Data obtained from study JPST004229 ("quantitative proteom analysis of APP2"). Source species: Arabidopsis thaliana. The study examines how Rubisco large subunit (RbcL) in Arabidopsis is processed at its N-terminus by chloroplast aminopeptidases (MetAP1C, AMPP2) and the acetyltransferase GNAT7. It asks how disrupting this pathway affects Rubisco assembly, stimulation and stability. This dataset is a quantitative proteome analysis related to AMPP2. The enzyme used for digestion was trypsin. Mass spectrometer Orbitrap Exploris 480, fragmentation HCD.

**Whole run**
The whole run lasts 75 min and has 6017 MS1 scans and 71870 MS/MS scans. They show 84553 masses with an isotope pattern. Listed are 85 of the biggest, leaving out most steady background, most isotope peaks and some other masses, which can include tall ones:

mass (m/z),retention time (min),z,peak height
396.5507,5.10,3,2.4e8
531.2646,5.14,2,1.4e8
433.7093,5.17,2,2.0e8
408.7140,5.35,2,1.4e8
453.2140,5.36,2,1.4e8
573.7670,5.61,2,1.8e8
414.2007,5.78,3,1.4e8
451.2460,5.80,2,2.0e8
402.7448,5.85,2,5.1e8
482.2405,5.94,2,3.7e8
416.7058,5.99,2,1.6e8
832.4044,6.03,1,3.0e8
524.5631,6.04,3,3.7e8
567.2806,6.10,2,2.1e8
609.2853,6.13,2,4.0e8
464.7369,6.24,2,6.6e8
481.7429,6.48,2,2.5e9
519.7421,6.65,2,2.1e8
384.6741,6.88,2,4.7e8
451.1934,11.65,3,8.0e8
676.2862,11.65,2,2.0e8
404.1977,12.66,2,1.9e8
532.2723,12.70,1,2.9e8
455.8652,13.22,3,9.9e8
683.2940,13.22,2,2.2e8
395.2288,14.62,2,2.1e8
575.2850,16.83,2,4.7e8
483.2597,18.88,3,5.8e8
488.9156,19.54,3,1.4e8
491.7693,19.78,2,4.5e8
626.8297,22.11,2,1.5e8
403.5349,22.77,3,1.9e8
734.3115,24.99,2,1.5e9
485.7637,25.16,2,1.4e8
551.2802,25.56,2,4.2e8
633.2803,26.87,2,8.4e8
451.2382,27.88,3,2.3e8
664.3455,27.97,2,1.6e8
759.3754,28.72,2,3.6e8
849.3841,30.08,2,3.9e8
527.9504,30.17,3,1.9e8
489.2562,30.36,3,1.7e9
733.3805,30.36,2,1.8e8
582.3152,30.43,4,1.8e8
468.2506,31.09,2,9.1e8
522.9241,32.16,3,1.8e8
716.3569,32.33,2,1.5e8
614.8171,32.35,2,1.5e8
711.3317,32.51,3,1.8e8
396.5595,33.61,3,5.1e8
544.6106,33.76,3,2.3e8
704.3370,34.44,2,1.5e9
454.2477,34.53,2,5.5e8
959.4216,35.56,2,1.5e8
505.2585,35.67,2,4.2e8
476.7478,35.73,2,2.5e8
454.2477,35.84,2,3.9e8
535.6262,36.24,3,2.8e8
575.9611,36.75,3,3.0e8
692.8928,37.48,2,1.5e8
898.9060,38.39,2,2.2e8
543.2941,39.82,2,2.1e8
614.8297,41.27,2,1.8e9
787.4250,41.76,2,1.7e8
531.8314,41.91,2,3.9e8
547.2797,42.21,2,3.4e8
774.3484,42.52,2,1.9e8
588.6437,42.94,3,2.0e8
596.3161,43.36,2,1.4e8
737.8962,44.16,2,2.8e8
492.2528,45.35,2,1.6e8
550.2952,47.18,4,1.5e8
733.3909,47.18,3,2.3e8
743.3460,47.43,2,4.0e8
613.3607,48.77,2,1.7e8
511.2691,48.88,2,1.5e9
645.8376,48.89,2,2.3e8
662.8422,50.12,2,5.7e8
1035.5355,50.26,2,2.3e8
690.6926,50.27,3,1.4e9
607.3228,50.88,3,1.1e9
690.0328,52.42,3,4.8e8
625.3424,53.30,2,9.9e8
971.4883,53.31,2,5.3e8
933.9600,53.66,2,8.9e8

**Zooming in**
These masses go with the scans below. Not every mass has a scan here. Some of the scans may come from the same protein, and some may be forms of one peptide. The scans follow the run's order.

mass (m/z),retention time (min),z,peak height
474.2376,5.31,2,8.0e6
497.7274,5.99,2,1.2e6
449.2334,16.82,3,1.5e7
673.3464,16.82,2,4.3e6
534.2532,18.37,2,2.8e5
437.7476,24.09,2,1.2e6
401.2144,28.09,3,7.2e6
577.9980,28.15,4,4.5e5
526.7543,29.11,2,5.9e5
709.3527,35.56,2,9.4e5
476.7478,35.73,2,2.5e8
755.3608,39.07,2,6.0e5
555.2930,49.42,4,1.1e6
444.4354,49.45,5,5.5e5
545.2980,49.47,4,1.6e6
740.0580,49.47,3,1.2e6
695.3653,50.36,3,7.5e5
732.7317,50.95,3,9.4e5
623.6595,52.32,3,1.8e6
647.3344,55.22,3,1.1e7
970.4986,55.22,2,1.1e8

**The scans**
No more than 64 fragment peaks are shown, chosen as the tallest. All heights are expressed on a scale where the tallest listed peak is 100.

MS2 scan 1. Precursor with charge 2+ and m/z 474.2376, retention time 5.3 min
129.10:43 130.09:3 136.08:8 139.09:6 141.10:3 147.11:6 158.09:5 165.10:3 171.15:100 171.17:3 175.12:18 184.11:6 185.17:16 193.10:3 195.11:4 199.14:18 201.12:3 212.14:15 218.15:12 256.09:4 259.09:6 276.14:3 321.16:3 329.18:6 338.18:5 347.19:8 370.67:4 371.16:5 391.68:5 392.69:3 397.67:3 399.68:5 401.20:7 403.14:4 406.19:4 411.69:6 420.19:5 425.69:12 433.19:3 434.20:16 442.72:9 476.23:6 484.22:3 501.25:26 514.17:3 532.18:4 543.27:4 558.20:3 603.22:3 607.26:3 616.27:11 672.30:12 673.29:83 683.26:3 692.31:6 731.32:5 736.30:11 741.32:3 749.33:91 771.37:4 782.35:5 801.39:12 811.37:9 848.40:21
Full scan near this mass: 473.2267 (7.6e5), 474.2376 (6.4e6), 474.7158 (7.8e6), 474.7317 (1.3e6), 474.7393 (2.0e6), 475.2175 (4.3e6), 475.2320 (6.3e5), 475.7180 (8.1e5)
Peptide call: VVGSEEEAK (very high, 99%)
From: Multiple organellar RNA editing factor 2, chloroplastic (MORF2, O22793)
Fragment assignments: 129.10 y(1)-H2O, 130.09 y(1)-NH3, 147.11 y(1), 171.15 a(2), 199.14 b(2), 201.12 y(2)-NH3, 218.15 y(2), 329.18 y(3)-H2O, 347.19 y(3), 403.14 internal GSEE, 476.23 y(4), 692.31 y(6), 731.32 y(7)-H2O, 749.33 y(7), 848.40 y(8)
Further peaks fit a co-eluting peptide: M[Oxidation]KGDYYR (2+, m/z 474.72): 175.12 y(1), 276.14 b(2), 338.18 y(2), 501.25 y(3), 616.27 y(4), 673.29 y(5), 801.39 y(6)

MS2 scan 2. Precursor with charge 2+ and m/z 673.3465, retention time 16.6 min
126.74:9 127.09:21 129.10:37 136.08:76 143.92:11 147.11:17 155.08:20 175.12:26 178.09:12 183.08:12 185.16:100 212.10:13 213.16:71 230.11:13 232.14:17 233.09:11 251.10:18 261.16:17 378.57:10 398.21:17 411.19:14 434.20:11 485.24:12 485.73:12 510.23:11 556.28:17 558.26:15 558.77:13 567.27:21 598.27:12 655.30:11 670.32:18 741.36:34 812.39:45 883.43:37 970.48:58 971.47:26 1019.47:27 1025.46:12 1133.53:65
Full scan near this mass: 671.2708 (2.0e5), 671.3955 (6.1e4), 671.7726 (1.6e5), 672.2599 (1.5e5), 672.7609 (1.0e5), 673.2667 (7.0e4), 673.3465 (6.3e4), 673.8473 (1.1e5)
Peptide call: LVYSAAANASHNK (very high, 99%)
From: Large ribosomal subunit protein uL22c (rpl22, P56795)
Fragment assignments: 129.10 y(1)-H2O, 136.08 Imm-Y, 147.11 y(1), 185.16 a(2), 212.10 internal SAA-H2O, 213.16 b(2), 230.11 internal SAA, 233.09 internal YS-H2O, 251.10 internal YS, 261.16 y(2), 398.21 y(3), 485.24 y(4), 485.73 y(10)(2+), 556.28 y(5), 558.26 y(11)-H2O(2+), 567.27 y(11)(2+), 670.32 y(6), 741.36 y(7), 812.39 y(8), 883.43 y(9), 970.48 y(10), 1133.53 y(11)

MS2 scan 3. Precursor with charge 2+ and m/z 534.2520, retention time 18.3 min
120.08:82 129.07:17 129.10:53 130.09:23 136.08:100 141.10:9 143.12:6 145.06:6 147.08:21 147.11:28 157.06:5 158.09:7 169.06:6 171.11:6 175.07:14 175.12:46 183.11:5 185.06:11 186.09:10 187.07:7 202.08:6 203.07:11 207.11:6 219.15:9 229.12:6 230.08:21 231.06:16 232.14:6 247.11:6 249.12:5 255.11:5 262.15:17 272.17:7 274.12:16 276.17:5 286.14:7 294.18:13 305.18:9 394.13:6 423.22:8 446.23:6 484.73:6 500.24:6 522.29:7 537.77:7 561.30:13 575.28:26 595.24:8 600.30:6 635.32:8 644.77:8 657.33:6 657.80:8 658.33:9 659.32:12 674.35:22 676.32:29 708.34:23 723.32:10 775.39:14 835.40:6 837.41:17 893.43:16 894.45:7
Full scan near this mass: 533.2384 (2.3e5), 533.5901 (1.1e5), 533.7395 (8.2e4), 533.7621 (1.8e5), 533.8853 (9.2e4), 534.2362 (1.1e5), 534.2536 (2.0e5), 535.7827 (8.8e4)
Peptide call: SSGQGEVEFK (very high, 99%)
From: Cysteine-rich receptor-like protein kinase 10 (CRK10, Q8GYA4)
Fragment assignments: 120.08 Imm-F, 129.10 y(1)-H2O, 130.09 y(1)-NH3, 147.08 a(2), 147.11 y(1), 157.06 b(2)-H2O, 175.07 b(2), 276.17 y(2)-H2O, 286.14 internal GEV, 294.18 y(2), 423.22 y(3), 522.29 y(4), 893.43 y(8)

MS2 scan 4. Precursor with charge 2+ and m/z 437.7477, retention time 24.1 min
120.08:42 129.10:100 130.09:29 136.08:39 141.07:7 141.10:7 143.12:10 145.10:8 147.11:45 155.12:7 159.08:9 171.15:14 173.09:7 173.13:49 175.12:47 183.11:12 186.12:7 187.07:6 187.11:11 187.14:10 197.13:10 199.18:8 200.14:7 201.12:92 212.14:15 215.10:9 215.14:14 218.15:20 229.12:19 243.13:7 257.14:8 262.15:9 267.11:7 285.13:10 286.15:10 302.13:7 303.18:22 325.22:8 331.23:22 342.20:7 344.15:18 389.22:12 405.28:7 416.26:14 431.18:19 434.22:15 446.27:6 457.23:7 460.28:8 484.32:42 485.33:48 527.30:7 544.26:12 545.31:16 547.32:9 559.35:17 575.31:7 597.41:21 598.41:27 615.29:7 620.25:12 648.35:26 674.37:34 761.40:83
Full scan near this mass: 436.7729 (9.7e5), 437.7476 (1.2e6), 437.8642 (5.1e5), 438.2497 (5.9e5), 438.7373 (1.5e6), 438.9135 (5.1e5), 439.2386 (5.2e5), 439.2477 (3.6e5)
Peptide call: LSDVELAK (very high, 99%)
From: Ribulose bisphosphate carboxylase small subunit 2B, chloroplastic (RBCS-2B, P10797) (or a close relative)
Fragment assignments: 129.10 y(1)-H2O, 130.09 y(1)-NH3, 147.11 y(1), 173.13 a(2), 183.11 b(2)-H2O, 200.14 y(2)-H2O, 201.12 b(2), 218.15 y(2), 302.13 internal SDV, 331.23 y(3), 342.20 internal VEL, 344.15 internal DVE, 431.18 internal SDVE, 457.23 internal DVEL, 460.28 y(4), 544.26 b(5), 559.35 y(5), 674.37 y(6), 761.40 y(7)

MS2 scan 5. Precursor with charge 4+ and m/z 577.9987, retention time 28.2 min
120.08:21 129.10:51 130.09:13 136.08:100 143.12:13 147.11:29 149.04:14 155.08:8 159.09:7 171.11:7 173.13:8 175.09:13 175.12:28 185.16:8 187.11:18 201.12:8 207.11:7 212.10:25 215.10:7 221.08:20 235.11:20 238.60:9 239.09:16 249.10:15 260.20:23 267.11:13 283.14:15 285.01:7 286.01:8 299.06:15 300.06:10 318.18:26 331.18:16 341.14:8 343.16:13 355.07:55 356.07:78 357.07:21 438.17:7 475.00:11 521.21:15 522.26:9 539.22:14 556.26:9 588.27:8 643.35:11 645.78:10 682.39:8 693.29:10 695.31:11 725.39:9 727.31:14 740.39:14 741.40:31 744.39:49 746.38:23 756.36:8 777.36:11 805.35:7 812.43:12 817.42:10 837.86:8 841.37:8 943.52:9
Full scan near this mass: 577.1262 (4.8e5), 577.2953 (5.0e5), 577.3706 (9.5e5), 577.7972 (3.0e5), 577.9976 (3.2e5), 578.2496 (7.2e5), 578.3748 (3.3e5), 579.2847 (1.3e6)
Peptide call: EHGNTPGYYDGRYWTM[Oxidation]W[Dioxidation]K (very low, 15%) or EHGNTPGYYDGRYW[Dioxidation]TM[Oxidation]WK (very low, 15%) or EHGNTPGYYDGRYW[Dioxidation]TMW[Oxidation]K (very low, 10%) or anything else (low, 60%)
Same sequence; the site is what is uncertain.
From: Ribulose bisphosphate carboxylase small subunit 2B, chloroplastic (RBCS-2B, P10797) (or a close relative), if the peptide is right
Fragment assignments for the first candidate: 129.10 y(1)-H2O, 130.09 y(1)-NH3, 136.08 Imm-Y, 147.11 y(1), 159.09 Imm-W, 249.10 b(2)-H2O, 267.11 b(2), 438.17 b(4), 521.21 b(5)-H2O, 539.22 b(5), 588.27 y(8)(2+), 645.78 y(9)(2+), 693.29 b(7), 695.31 y(10)-CH4SO(2+), 727.31 y(10)(2+)

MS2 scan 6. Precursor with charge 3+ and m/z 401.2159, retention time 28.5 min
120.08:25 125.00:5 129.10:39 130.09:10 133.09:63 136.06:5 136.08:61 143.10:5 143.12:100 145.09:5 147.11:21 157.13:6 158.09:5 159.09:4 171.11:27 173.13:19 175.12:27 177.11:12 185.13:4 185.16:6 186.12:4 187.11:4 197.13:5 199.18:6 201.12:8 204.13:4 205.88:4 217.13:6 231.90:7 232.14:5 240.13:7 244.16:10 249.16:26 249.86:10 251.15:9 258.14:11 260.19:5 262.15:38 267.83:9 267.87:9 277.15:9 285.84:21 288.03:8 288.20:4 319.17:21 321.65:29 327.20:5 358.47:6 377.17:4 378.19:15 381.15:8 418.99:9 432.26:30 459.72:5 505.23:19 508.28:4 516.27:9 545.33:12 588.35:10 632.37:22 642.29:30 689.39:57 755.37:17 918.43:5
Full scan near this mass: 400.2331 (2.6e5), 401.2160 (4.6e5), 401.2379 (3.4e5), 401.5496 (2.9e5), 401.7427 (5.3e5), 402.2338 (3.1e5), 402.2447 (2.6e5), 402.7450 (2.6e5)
Peptide call: GILYLHQDSR (moderate, 75%) or GLLYLHQDSR (very low, 25%)
I/L variants: identical fragment masses.
From: Cysteine-rich receptor-like protein kinase 10 (CRK10, Q8GYA4) (or a close relative)
Fragment assignments for the first candidate: 136.08 Imm-Y, 143.12 a(2), 158.09 y(1)-NH3, 171.11 b(2), 175.12 y(1), 262.15 y(2), 321.65 y(5)(2+), 377.17 y(3), 378.19 y(6)(2+), 381.15 internal HQD, 459.72 y(7)(2+), 505.23 y(4), 516.27 y(8)(2+), 642.29 y(5), 755.37 y(6), 918.43 y(7)

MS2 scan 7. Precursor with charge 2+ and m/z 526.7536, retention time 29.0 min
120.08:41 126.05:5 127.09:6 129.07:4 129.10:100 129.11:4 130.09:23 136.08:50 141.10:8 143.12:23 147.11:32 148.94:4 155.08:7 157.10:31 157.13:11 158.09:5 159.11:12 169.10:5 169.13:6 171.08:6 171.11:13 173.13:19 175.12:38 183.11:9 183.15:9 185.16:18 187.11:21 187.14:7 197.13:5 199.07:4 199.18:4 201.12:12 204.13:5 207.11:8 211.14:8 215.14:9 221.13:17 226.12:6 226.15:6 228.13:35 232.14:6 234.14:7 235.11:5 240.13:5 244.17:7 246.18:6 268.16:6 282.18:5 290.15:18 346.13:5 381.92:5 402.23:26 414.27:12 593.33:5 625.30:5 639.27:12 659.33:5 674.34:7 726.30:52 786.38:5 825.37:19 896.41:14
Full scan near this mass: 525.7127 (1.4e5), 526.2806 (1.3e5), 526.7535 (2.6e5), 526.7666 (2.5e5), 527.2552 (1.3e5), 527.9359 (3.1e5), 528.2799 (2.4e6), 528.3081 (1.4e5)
Peptide call: GVAVSFSDDR (very high, 99%)
From: Rubisco accumulation factor 1.1, chloroplastic (RAF1.1, Q9LKR8)
Fragment assignments: 120.08 Imm-F, 129.10 a(2), 129.11 Imm-R, 143.12 internal VA-CO, 157.10 b(2), 158.09 y(1)-NH3, 159.11 internal VS-CO, 169.10 internal VS-H2O, 171.11 internal VA, 175.12 y(1), 187.11 internal VS, 207.11 internal SF-CO, 228.13 b(3), 235.11 internal SF, 290.15 y(2), 639.27 y(5), 726.30 y(6), 825.37 y(7), 896.41 y(8)

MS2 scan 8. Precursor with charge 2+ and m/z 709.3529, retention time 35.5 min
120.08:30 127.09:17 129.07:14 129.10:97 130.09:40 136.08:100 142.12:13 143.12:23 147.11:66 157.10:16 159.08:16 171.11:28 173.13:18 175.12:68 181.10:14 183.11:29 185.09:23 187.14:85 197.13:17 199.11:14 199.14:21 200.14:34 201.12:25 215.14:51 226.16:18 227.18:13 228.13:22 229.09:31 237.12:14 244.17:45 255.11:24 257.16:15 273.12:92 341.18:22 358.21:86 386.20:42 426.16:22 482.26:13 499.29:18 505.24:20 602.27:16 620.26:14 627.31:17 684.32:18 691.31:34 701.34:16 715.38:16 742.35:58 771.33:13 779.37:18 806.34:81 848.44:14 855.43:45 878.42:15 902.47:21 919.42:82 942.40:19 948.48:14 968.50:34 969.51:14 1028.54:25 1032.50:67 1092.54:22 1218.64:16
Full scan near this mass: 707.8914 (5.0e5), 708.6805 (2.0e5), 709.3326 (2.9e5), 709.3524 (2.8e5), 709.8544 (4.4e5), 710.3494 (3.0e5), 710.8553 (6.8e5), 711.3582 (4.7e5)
Peptide call: ASNILLDADM[Oxidation]NPK (very high, 99%)
From: Cysteine-rich receptor-like protein kinase 10 (CRK10, Q8GYA4) (or a close relative)
Fragment assignments: 129.10 y(1)-H2O, 130.09 y(1)-NH3, 147.11 y(1), 159.08 b(2), 226.16 y(2)-H2O, 244.17 y(2), 255.11 b(3)-H2O, 273.12 b(3), 341.18 y(3)-NH3, 358.21 y(3), 386.20 b(4), 482.26 b(5)-NH3, 499.29 b(5), 505.24 y(4), 620.26 y(5), 627.31 y(6)-CH4SO, 691.31 y(6), 806.34 y(7), 855.43 y(8)-CH4SO, 919.42 y(8), 968.50 y(9)-CH4SO, 1032.50 y(9)

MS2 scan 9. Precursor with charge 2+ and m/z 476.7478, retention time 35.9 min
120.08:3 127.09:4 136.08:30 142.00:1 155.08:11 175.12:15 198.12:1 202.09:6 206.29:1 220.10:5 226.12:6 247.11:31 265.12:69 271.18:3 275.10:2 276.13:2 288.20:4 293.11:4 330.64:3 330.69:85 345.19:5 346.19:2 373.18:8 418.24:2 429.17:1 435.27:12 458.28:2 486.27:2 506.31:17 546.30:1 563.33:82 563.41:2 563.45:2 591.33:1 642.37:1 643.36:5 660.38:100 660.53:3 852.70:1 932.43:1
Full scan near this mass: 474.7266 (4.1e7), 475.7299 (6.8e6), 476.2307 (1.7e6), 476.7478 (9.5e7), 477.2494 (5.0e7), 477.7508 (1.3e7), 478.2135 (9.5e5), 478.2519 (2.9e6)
Peptide call: EYPGAFIR (very high, 99%)
From: Ribulose bisphosphate carboxylase small subunit 2B, chloroplastic (RBCS-2B, P10797) (or a close relative)
Fragment assignments: 120.08 Imm-F, 127.09 internal PG-CO, 136.08 Imm-Y, 155.08 internal PG, 175.12 y(1), 226.12 internal PGA, 265.12 a(2), 271.18 y(2)-NH3, 275.10 b(2)-H2O, 276.13 internal GAF, 288.20 y(2), 293.11 b(2), 330.69 y(6)(2+), 373.18 internal PGAF, 418.24 y(3)-NH3, 429.17 b(4)-H2O, 435.27 y(3), 486.27 internal PGAFI, 506.31 y(4), 546.30 y(5)-NH3, 563.33 y(5), 643.36 y(6)-NH3, 660.38 y(6)

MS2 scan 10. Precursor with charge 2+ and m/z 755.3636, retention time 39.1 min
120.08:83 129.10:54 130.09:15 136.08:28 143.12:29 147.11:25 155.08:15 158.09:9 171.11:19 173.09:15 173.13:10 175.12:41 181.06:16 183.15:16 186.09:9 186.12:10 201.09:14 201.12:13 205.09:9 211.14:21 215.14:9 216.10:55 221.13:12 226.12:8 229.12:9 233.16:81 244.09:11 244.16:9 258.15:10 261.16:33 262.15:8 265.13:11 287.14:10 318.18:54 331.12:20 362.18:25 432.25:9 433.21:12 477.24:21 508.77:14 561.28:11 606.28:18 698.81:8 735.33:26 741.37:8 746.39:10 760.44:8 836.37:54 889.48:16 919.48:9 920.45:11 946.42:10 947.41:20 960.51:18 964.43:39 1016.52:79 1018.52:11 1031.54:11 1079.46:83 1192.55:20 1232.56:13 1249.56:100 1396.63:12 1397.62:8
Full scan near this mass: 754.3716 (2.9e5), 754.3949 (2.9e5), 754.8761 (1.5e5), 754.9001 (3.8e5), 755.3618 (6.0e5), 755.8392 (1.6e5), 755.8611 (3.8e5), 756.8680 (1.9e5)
Peptide call: IFGLDQTEENTSR (very high, 99%)
From: Cysteine-rich receptor-like protein kinase 10 (CRK10, Q8GYA4)
Fragment assignments: 120.08 Imm-F, 143.12 internal GL-CO, 158.09 y(1)-NH3, 171.11 internal GL, 175.12 y(1), 201.12 internal LD-CO, 216.10 internal NT, 229.12 internal LD, 233.16 a(2), 244.09 internal DQ, 261.16 b(2), 262.15 y(2), 318.18 b(3), 433.21 internal FGLD, 477.24 y(4), 606.28 y(5), 735.33 y(6), 836.37 y(7), 946.42 y(8)-H2O, 947.41 y(8)-NH3, 964.43 y(8), 1079.46 y(9), 1192.55 y(10), 1249.56 y(11), 1396.63 y(12)

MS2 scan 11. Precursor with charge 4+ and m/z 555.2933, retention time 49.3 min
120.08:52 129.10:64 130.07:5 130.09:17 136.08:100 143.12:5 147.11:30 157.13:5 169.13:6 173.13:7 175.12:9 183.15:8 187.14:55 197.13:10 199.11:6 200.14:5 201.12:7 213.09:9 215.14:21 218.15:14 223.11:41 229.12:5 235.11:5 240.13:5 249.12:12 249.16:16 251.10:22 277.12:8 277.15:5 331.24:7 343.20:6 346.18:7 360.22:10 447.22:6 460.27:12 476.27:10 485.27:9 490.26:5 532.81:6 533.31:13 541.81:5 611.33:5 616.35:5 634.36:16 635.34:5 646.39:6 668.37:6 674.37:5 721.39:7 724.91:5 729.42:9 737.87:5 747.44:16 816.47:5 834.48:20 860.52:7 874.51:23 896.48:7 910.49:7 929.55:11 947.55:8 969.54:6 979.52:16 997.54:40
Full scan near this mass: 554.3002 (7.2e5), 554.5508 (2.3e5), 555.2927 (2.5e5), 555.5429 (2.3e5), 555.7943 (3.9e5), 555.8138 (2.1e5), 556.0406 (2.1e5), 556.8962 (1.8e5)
Compared with scan 4, the neutral mass is about 1343.66 Da heavier. Shared peaks include scan 4's y(1), y(2), y(3) and y(4).
Peptide call: KKFETLSYLPDLSDVELAK with a sodium ion in place of a proton (+21.982 Da); the site is not settled (high, 90%)
From: Ribulose bisphosphate carboxylase small subunit 2B, chloroplastic (RBCS-2B, P10797) (or a close relative)
Fragment assignments: 120.08 Imm-F, 129.10 b(2)(2+), 130.09 y(1)-NH3, 136.08 Imm-Y, 147.11 y(1), 187.14 internal TL-CO, 197.13 internal TL-H2O, 201.12 y(2)-NH3, 213.09 internal PD, 215.14 internal TL, 218.15 y(2), 223.11 internal SY-CO, 229.12 internal DL, 249.12 internal FE-CO, 249.16 internal YL-CO, 251.10 internal SY, 277.12 internal FE, 277.15 internal YL, 331.24 y(3), 460.27 y(4), 490.26 b(8)-H2O(2+), 533.31 b(4), 611.33 y(11)(2+), 616.35 b(5)-H2O, 634.36 b(5), 729.42 b(6)-H2O, 747.44 b(6), 816.47 b(7)-H2O, 834.48 b(7), 896.48 y(8), 969.54 a(8), 979.52 b(8)-H2O, 997.54 b(8)

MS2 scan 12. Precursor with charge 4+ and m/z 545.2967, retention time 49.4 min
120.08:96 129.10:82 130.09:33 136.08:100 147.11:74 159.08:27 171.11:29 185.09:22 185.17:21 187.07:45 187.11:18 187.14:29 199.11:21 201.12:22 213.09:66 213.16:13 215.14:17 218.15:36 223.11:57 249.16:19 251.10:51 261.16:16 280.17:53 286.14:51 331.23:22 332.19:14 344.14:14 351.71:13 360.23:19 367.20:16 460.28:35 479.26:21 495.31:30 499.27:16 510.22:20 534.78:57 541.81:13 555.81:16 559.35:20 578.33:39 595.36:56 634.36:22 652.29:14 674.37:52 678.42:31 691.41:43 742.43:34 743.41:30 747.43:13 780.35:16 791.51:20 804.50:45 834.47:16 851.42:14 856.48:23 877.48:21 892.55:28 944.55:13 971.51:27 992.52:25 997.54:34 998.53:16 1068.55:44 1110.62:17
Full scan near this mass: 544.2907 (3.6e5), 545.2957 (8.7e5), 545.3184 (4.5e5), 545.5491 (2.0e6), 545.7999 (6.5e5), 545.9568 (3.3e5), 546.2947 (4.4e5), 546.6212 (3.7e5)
Against scan 11, this peptide measures about 39.99 Da lighter. The peaks in common include scan 11's b(5), b(6), b(7), b(8), y(1), y(2), y(3) and y(4). Shifted by that mass: that scan's y(8) to 856.48.
Peptide call: KKFETLSYLPDLS[Dehydrated]DVELAK (moderate, 65%) or KKFETLSYLPD[Dehydrated]LSDVELAK (very low, 15%) or anything else (very low, 20%)
Same sequence; the site is what is uncertain.
From: Ribulose bisphosphate carboxylase small subunit 2B, chloroplastic (RBCS-2B, P10797) (or a close relative)
Fragment assignments for the first candidate: 120.08 Imm-F, 129.10 b(2)(2+), 130.09 y(1)-NH3, 136.08 Imm-Y, 147.11 y(1), 185.09 internal PD-CO, 187.14 internal TL-CO, 201.12 y(2)-NH3, 213.09 internal PD, 215.14 internal TL, 218.15 y(2), 223.11 internal SY-CO, 251.10 internal SY, 331.23 y(3), 344.14 internal DVE, 460.28 y(4), 479.26 b(12)(3+), 499.27 b(8)(2+), 510.22 internal PDLS[Dehydrated]D, 534.78 y(10)(2+), 555.81 b(9)(2+), 559.35 y(5), 634.36 b(5), 674.37 y(6), 747.43 b(6), 834.47 b(7), 856.48 y(8), 971.51 y(9), 997.54 b(8), 1068.55 y(10), 1110.62 b(9)

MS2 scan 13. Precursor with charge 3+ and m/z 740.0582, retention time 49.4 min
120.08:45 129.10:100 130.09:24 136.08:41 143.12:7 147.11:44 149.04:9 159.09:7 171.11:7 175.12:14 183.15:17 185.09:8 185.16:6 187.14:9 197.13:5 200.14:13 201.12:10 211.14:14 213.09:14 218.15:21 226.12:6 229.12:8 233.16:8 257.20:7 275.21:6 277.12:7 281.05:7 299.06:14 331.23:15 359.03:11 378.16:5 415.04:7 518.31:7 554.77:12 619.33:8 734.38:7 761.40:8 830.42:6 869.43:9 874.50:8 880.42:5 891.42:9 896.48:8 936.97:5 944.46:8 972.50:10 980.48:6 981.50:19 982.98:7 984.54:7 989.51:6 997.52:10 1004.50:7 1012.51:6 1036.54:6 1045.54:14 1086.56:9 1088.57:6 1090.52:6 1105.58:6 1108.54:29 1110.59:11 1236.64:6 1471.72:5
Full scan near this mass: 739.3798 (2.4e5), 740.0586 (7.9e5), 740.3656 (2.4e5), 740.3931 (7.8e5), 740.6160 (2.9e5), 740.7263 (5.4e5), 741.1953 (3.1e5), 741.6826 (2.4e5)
Same neutral mass as scan 11, at another charge and at about the same time. A modification may sit on another residue here, which would move the fragments between the two sites. Recurring here: that scan's b(2)(2+), b(8), y(1), y(2) and y(3).
Peptide call: KKFETLSYLPDLSDVELAK with a sodium ion in place of a proton (+21.982 Da) (unlocalised) (high, 90%)
From: Ribulose bisphosphate carboxylase small subunit 2B, chloroplastic (RBCS-2B, P10797) (or a close relative)
Fragment assignments: 120.08 Imm-F, 129.10 b(2)(2+), 130.09 y(1)-NH3, 136.08 Imm-Y, 147.11 y(1), 183.15 internal LP-CO, 200.14 y(2)-H2O, 201.12 y(2)-NH3, 211.14 internal LP, 218.15 y(2), 229.12 internal VE, 257.20 b(2), 277.12 internal FE, 331.23 y(3), 378.16 internal FET, 554.77 y(10)(2+), 734.38 p-NH3(3+), 761.40 y(7), 830.42 b(14)(2+), 874.50 y(8), 944.46 b(16)(2+), 972.50 y(17)-H2O(2+), 981.50 y(17)(2+), 997.52 b(8), 1036.54 b(18)(2+), 1045.54 y(18)(2+), 1090.52 y(10)-H2O, 1108.54 y(10), 1471.72 y(13)

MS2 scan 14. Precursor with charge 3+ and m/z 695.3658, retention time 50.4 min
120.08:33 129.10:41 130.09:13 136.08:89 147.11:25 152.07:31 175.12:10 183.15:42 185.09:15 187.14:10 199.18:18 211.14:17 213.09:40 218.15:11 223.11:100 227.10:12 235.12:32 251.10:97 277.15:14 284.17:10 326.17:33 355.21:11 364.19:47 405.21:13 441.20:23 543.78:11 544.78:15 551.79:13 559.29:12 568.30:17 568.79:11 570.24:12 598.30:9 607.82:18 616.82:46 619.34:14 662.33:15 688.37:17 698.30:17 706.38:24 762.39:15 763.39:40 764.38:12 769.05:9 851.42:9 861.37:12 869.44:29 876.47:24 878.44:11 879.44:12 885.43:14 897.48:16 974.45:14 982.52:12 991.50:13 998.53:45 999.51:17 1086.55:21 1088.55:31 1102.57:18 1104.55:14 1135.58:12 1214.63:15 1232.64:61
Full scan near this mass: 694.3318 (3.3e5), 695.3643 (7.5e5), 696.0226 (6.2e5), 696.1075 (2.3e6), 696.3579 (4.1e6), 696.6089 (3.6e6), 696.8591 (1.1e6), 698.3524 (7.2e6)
Relative to scan 13, this peptide measures about 134.08 Da lighter. Shared peaks include that scan's y(1) and y(2). Moved by the same mass, divided by the ion's charge: that scan's b(14)(2+) to 763.39 (b(13)(2+) here).
Peptide call: KFETLSYLP[Oxidation]DLSDVELAK (moderate, 70%) or anything else (very low, 30%)
From: Ribulose bisphosphate carboxylase small subunit 2B, chloroplastic (RBCS-2B, P10797) (or a close relative), if the peptide is right
Fragment assignments: 120.08 Imm-F, 129.10 y(1)-H2O, 130.09 y(1)-NH3, 136.08 Imm-Y, 147.11 y(1), 218.15 y(2), 364.19 internal LSY, 405.21 b(3), 551.79 y(10)(2+), 619.34 b(5), 662.33 b(11)(2+), 688.37 b(6)-H2O, 706.38 b(6), 763.39 b(13)(2+), 851.42 b(7)-H2O, 869.44 b(7), 982.52 b(8), 1102.57 y(10)

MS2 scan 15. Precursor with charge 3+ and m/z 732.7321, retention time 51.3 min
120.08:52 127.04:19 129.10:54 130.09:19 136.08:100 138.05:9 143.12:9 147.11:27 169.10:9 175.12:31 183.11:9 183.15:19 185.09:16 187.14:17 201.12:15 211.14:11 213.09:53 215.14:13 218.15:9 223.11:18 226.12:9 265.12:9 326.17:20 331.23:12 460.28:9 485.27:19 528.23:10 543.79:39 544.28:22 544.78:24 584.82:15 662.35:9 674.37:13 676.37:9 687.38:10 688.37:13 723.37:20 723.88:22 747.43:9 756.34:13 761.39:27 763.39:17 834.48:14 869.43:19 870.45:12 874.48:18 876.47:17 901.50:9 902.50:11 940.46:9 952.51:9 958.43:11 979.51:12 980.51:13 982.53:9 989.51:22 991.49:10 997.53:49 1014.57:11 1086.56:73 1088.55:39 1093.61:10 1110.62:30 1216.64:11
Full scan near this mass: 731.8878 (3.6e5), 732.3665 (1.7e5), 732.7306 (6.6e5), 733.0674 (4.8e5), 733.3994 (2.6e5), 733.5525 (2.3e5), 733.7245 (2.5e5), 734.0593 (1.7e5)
Against scan 11, the neutral mass is about 21.97 Da lighter. Recurring here: scan 11's b(2)(2+), b(6), b(7), b(8), y(1), y(2), y(3) and y(4).
Peptide call: KKFETLSYLPDLSDVELAK (very high, 99%)
From: Ribulose bisphosphate carboxylase small subunit 2B, chloroplastic (RBCS-2B, P10797) (or a close relative)
Fragment assignments: 120.08 Imm-F, 129.10 b(2)(2+), 130.09 y(1)-NH3, 136.08 Imm-Y, 147.11 y(1), 183.15 internal LP-CO, 185.09 internal PD-CO, 187.14 internal TL-CO, 201.12 y(2)-NH3, 211.14 internal LP, 213.09 internal PD, 215.14 internal TL, 218.15 y(2), 326.17 internal LPD, 331.23 y(3), 460.28 y(4), 528.23 internal PDLSD, 543.79 y(10)(2+), 674.37 y(6), 747.43 b(6), 761.39 y(7), 834.48 b(7), 874.48 y(8), 979.51 b(8)-H2O, 980.51 b(8)-NH3, 989.51 y(9), 997.53 b(8), 1086.56 y(10), 1093.61 b(9)-NH3, 1110.62 b(9)

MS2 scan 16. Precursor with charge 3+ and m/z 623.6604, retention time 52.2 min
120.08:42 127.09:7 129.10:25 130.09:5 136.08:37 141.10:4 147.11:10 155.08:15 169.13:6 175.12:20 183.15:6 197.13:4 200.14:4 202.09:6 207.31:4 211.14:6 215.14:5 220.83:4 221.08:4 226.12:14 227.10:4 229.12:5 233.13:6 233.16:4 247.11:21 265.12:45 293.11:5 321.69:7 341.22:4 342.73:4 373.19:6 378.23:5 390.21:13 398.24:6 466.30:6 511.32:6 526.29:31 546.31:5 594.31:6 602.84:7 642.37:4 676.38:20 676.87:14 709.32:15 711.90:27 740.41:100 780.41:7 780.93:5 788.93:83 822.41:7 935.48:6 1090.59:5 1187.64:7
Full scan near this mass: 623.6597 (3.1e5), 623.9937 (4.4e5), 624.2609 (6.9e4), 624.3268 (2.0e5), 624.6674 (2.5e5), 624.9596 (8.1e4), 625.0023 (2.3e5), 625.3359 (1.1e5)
Relative to scan 9, this peptide measures about 916.48 Da heavier. The peaks in common include that scan's b(2) and y(1). Moved by the same mass, divided by the ion's charge: scan 9's y(6)(2+) to 788.93 (y(14)(2+) here).
Peptide call: EYPGAFIRIIGFDNTR (very high, 99%)
From: Ribulose bisphosphate carboxylase small subunit 2B, chloroplastic (RBCS-2B, P10797) (or a close relative)
Fragment assignments: 120.08 Imm-F, 127.09 internal PG-CO, 136.08 Imm-Y, 155.08 internal PG, 175.12 y(1), 226.12 internal PGA, 265.12 a(2), 293.11 b(2), 373.19 internal PGAF, 390.21 y(3), 526.29 y(14)(3+), 546.31 y(9)(2+), 602.84 y(10)(2+), 642.37 internal PGAFIR, 676.38 y(11)(2+), 709.32 y(6), 711.90 y(12)(2+), 740.41 y(13)(2+), 788.93 y(14)(2+), 822.41 y(7), 1187.64 y(10)-NH3

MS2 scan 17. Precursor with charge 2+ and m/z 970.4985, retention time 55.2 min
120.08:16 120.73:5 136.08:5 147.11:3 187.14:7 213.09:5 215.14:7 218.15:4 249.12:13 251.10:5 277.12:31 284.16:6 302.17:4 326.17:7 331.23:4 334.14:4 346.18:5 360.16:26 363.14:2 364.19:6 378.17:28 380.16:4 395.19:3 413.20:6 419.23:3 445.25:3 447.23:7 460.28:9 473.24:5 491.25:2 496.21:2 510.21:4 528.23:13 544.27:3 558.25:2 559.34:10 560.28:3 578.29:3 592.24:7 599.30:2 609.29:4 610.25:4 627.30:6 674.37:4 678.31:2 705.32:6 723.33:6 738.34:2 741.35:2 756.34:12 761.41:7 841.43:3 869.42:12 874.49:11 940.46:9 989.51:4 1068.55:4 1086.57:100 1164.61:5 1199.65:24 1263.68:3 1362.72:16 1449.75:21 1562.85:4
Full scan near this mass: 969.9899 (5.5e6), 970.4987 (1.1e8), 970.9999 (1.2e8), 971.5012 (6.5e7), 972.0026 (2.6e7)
Compared with scan 15, this peptide measures about 256.19 Da lighter. Shared peaks include that scan's y(2), y(3), y(4), y(6), y(7), y(8), y(9) and y(10). Moved by the same mass: that scan's b(6) to 491.25 (b(4) here), b(8) to 741.35 (b(6) here).
Peptide call: FETLSYLPDLSDVELAK (very high, 99%)
From: Ribulose bisphosphate carboxylase small subunit 2B, chloroplastic (RBCS-2B, P10797) (or a close relative)
Fragment assignments: 120.08 Imm-F, 136.08 Imm-Y, 147.11 y(1), 187.14 internal TL-CO, 213.09 internal PD, 215.14 internal TL, 218.15 y(2), 249.12 a(2), 251.10 internal SY, 277.12 b(2), 284.16 internal TLS-H2O, 302.17 internal TLS, 326.17 internal LPD, 331.23 y(3), 360.16 b(3)-H2O, 378.17 b(3), 413.20 internal PDLS, 460.28 y(4), 473.24 b(4)-H2O, 491.25 b(4), 528.23 internal PDLSD, 559.34 y(5), 560.28 b(5)-H2O, 627.30 internal PDLSDV, 674.37 y(6), 723.33 b(6)-H2O, 741.35 b(6), 761.41 y(7), 874.49 y(8), 989.51 y(9), 1068.55 y(10)-H2O, 1086.57 y(10), 1199.65 y(11), 1362.72 y(12), 1449.75 y(13), 1562.85 y(14)

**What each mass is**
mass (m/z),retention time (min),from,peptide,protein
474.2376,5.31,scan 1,VVGSEEEAK,MORF2
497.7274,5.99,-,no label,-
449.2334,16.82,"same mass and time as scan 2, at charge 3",LVYSAAANASHNK,rpl22
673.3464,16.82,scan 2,LVYSAAANASHNK,rpl22
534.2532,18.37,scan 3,SSGQGEVEFK,CRK10
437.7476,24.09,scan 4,LSDVELAK,RBCS-2B (or a close relative)
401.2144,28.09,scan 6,GILYLHQDSR (I or L uncertain),CRK10 (or a close relative)
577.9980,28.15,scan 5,EHGNTPGYYDGRYWTM[Oxidation]W[Dioxidation]K (only a guess),"RBCS-2B (or a close relative), if the peptide is right"
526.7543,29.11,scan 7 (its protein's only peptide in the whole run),GVAVSFSDDR,RAF1.1 (rests on one peptide)
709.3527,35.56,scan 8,ASNILLDADM[Oxidation]NPK,CRK10 (or a close relative)
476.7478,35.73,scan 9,EYPGAFIR,RBCS-2B (or a close relative)
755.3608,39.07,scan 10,IFGLDQTEENTSR,CRK10
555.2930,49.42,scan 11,"KKFETLSYLPDLSDVELAK and a sodium ion in place of a proton (+21.982 Da), position not fixed by the fragments",RBCS-2B (or a close relative)
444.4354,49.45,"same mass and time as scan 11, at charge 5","KKFETLSYLPDLSDVELAK and a sodium ion in place of a proton (+21.982 Da), position not fixed by the fragments",RBCS-2B (or a close relative)
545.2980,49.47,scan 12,KKFETLSYLPDLS[Dehydrated]DVELAK (site uncertain),RBCS-2B (or a close relative)
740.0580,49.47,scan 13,"KKFETLSYLPDLSDVELAK, carrying a sodium ion in place of a proton (+21.982 Da) at an undetermined site",RBCS-2B (or a close relative)
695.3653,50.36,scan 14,KFETLSYLP[Oxidation]DLSDVELAK (uncertain),"RBCS-2B (or a close relative), if the peptide is right"
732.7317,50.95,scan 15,KKFETLSYLPDLSDVELAK,RBCS-2B (or a close relative)
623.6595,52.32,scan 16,EYPGAFIRIIGFDNTR,RBCS-2B (or a close relative)
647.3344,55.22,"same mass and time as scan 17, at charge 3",FETLSYLPDLSDVELAK,RBCS-2B (or a close relative)
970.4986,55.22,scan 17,FETLSYLPDLSDVELAK,RBCS-2B (or a close relative)

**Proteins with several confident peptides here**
- Scans 3, 6, 8 and 10: 4 peptides of Cysteine-rich receptor-like protein kinase 10 (CRK10, Q8GYA4). These scans cover residues 381-390, 457-466, 476-488 and 497-509 of its 669 residues. 2 of the peptides could also come from a close relative.
- Scans 4, 9, 11, 12, 13, 15, 16 and 17: 5 peptides of Ribulose bisphosphate carboxylase small subunit 2B, chloroplastic (RBCS-2B, P10797). These scans cover residues 65-83 and 148-163 of its 181 residues. Each could also come from a close relative. Scans 5 and 14 may belong here too.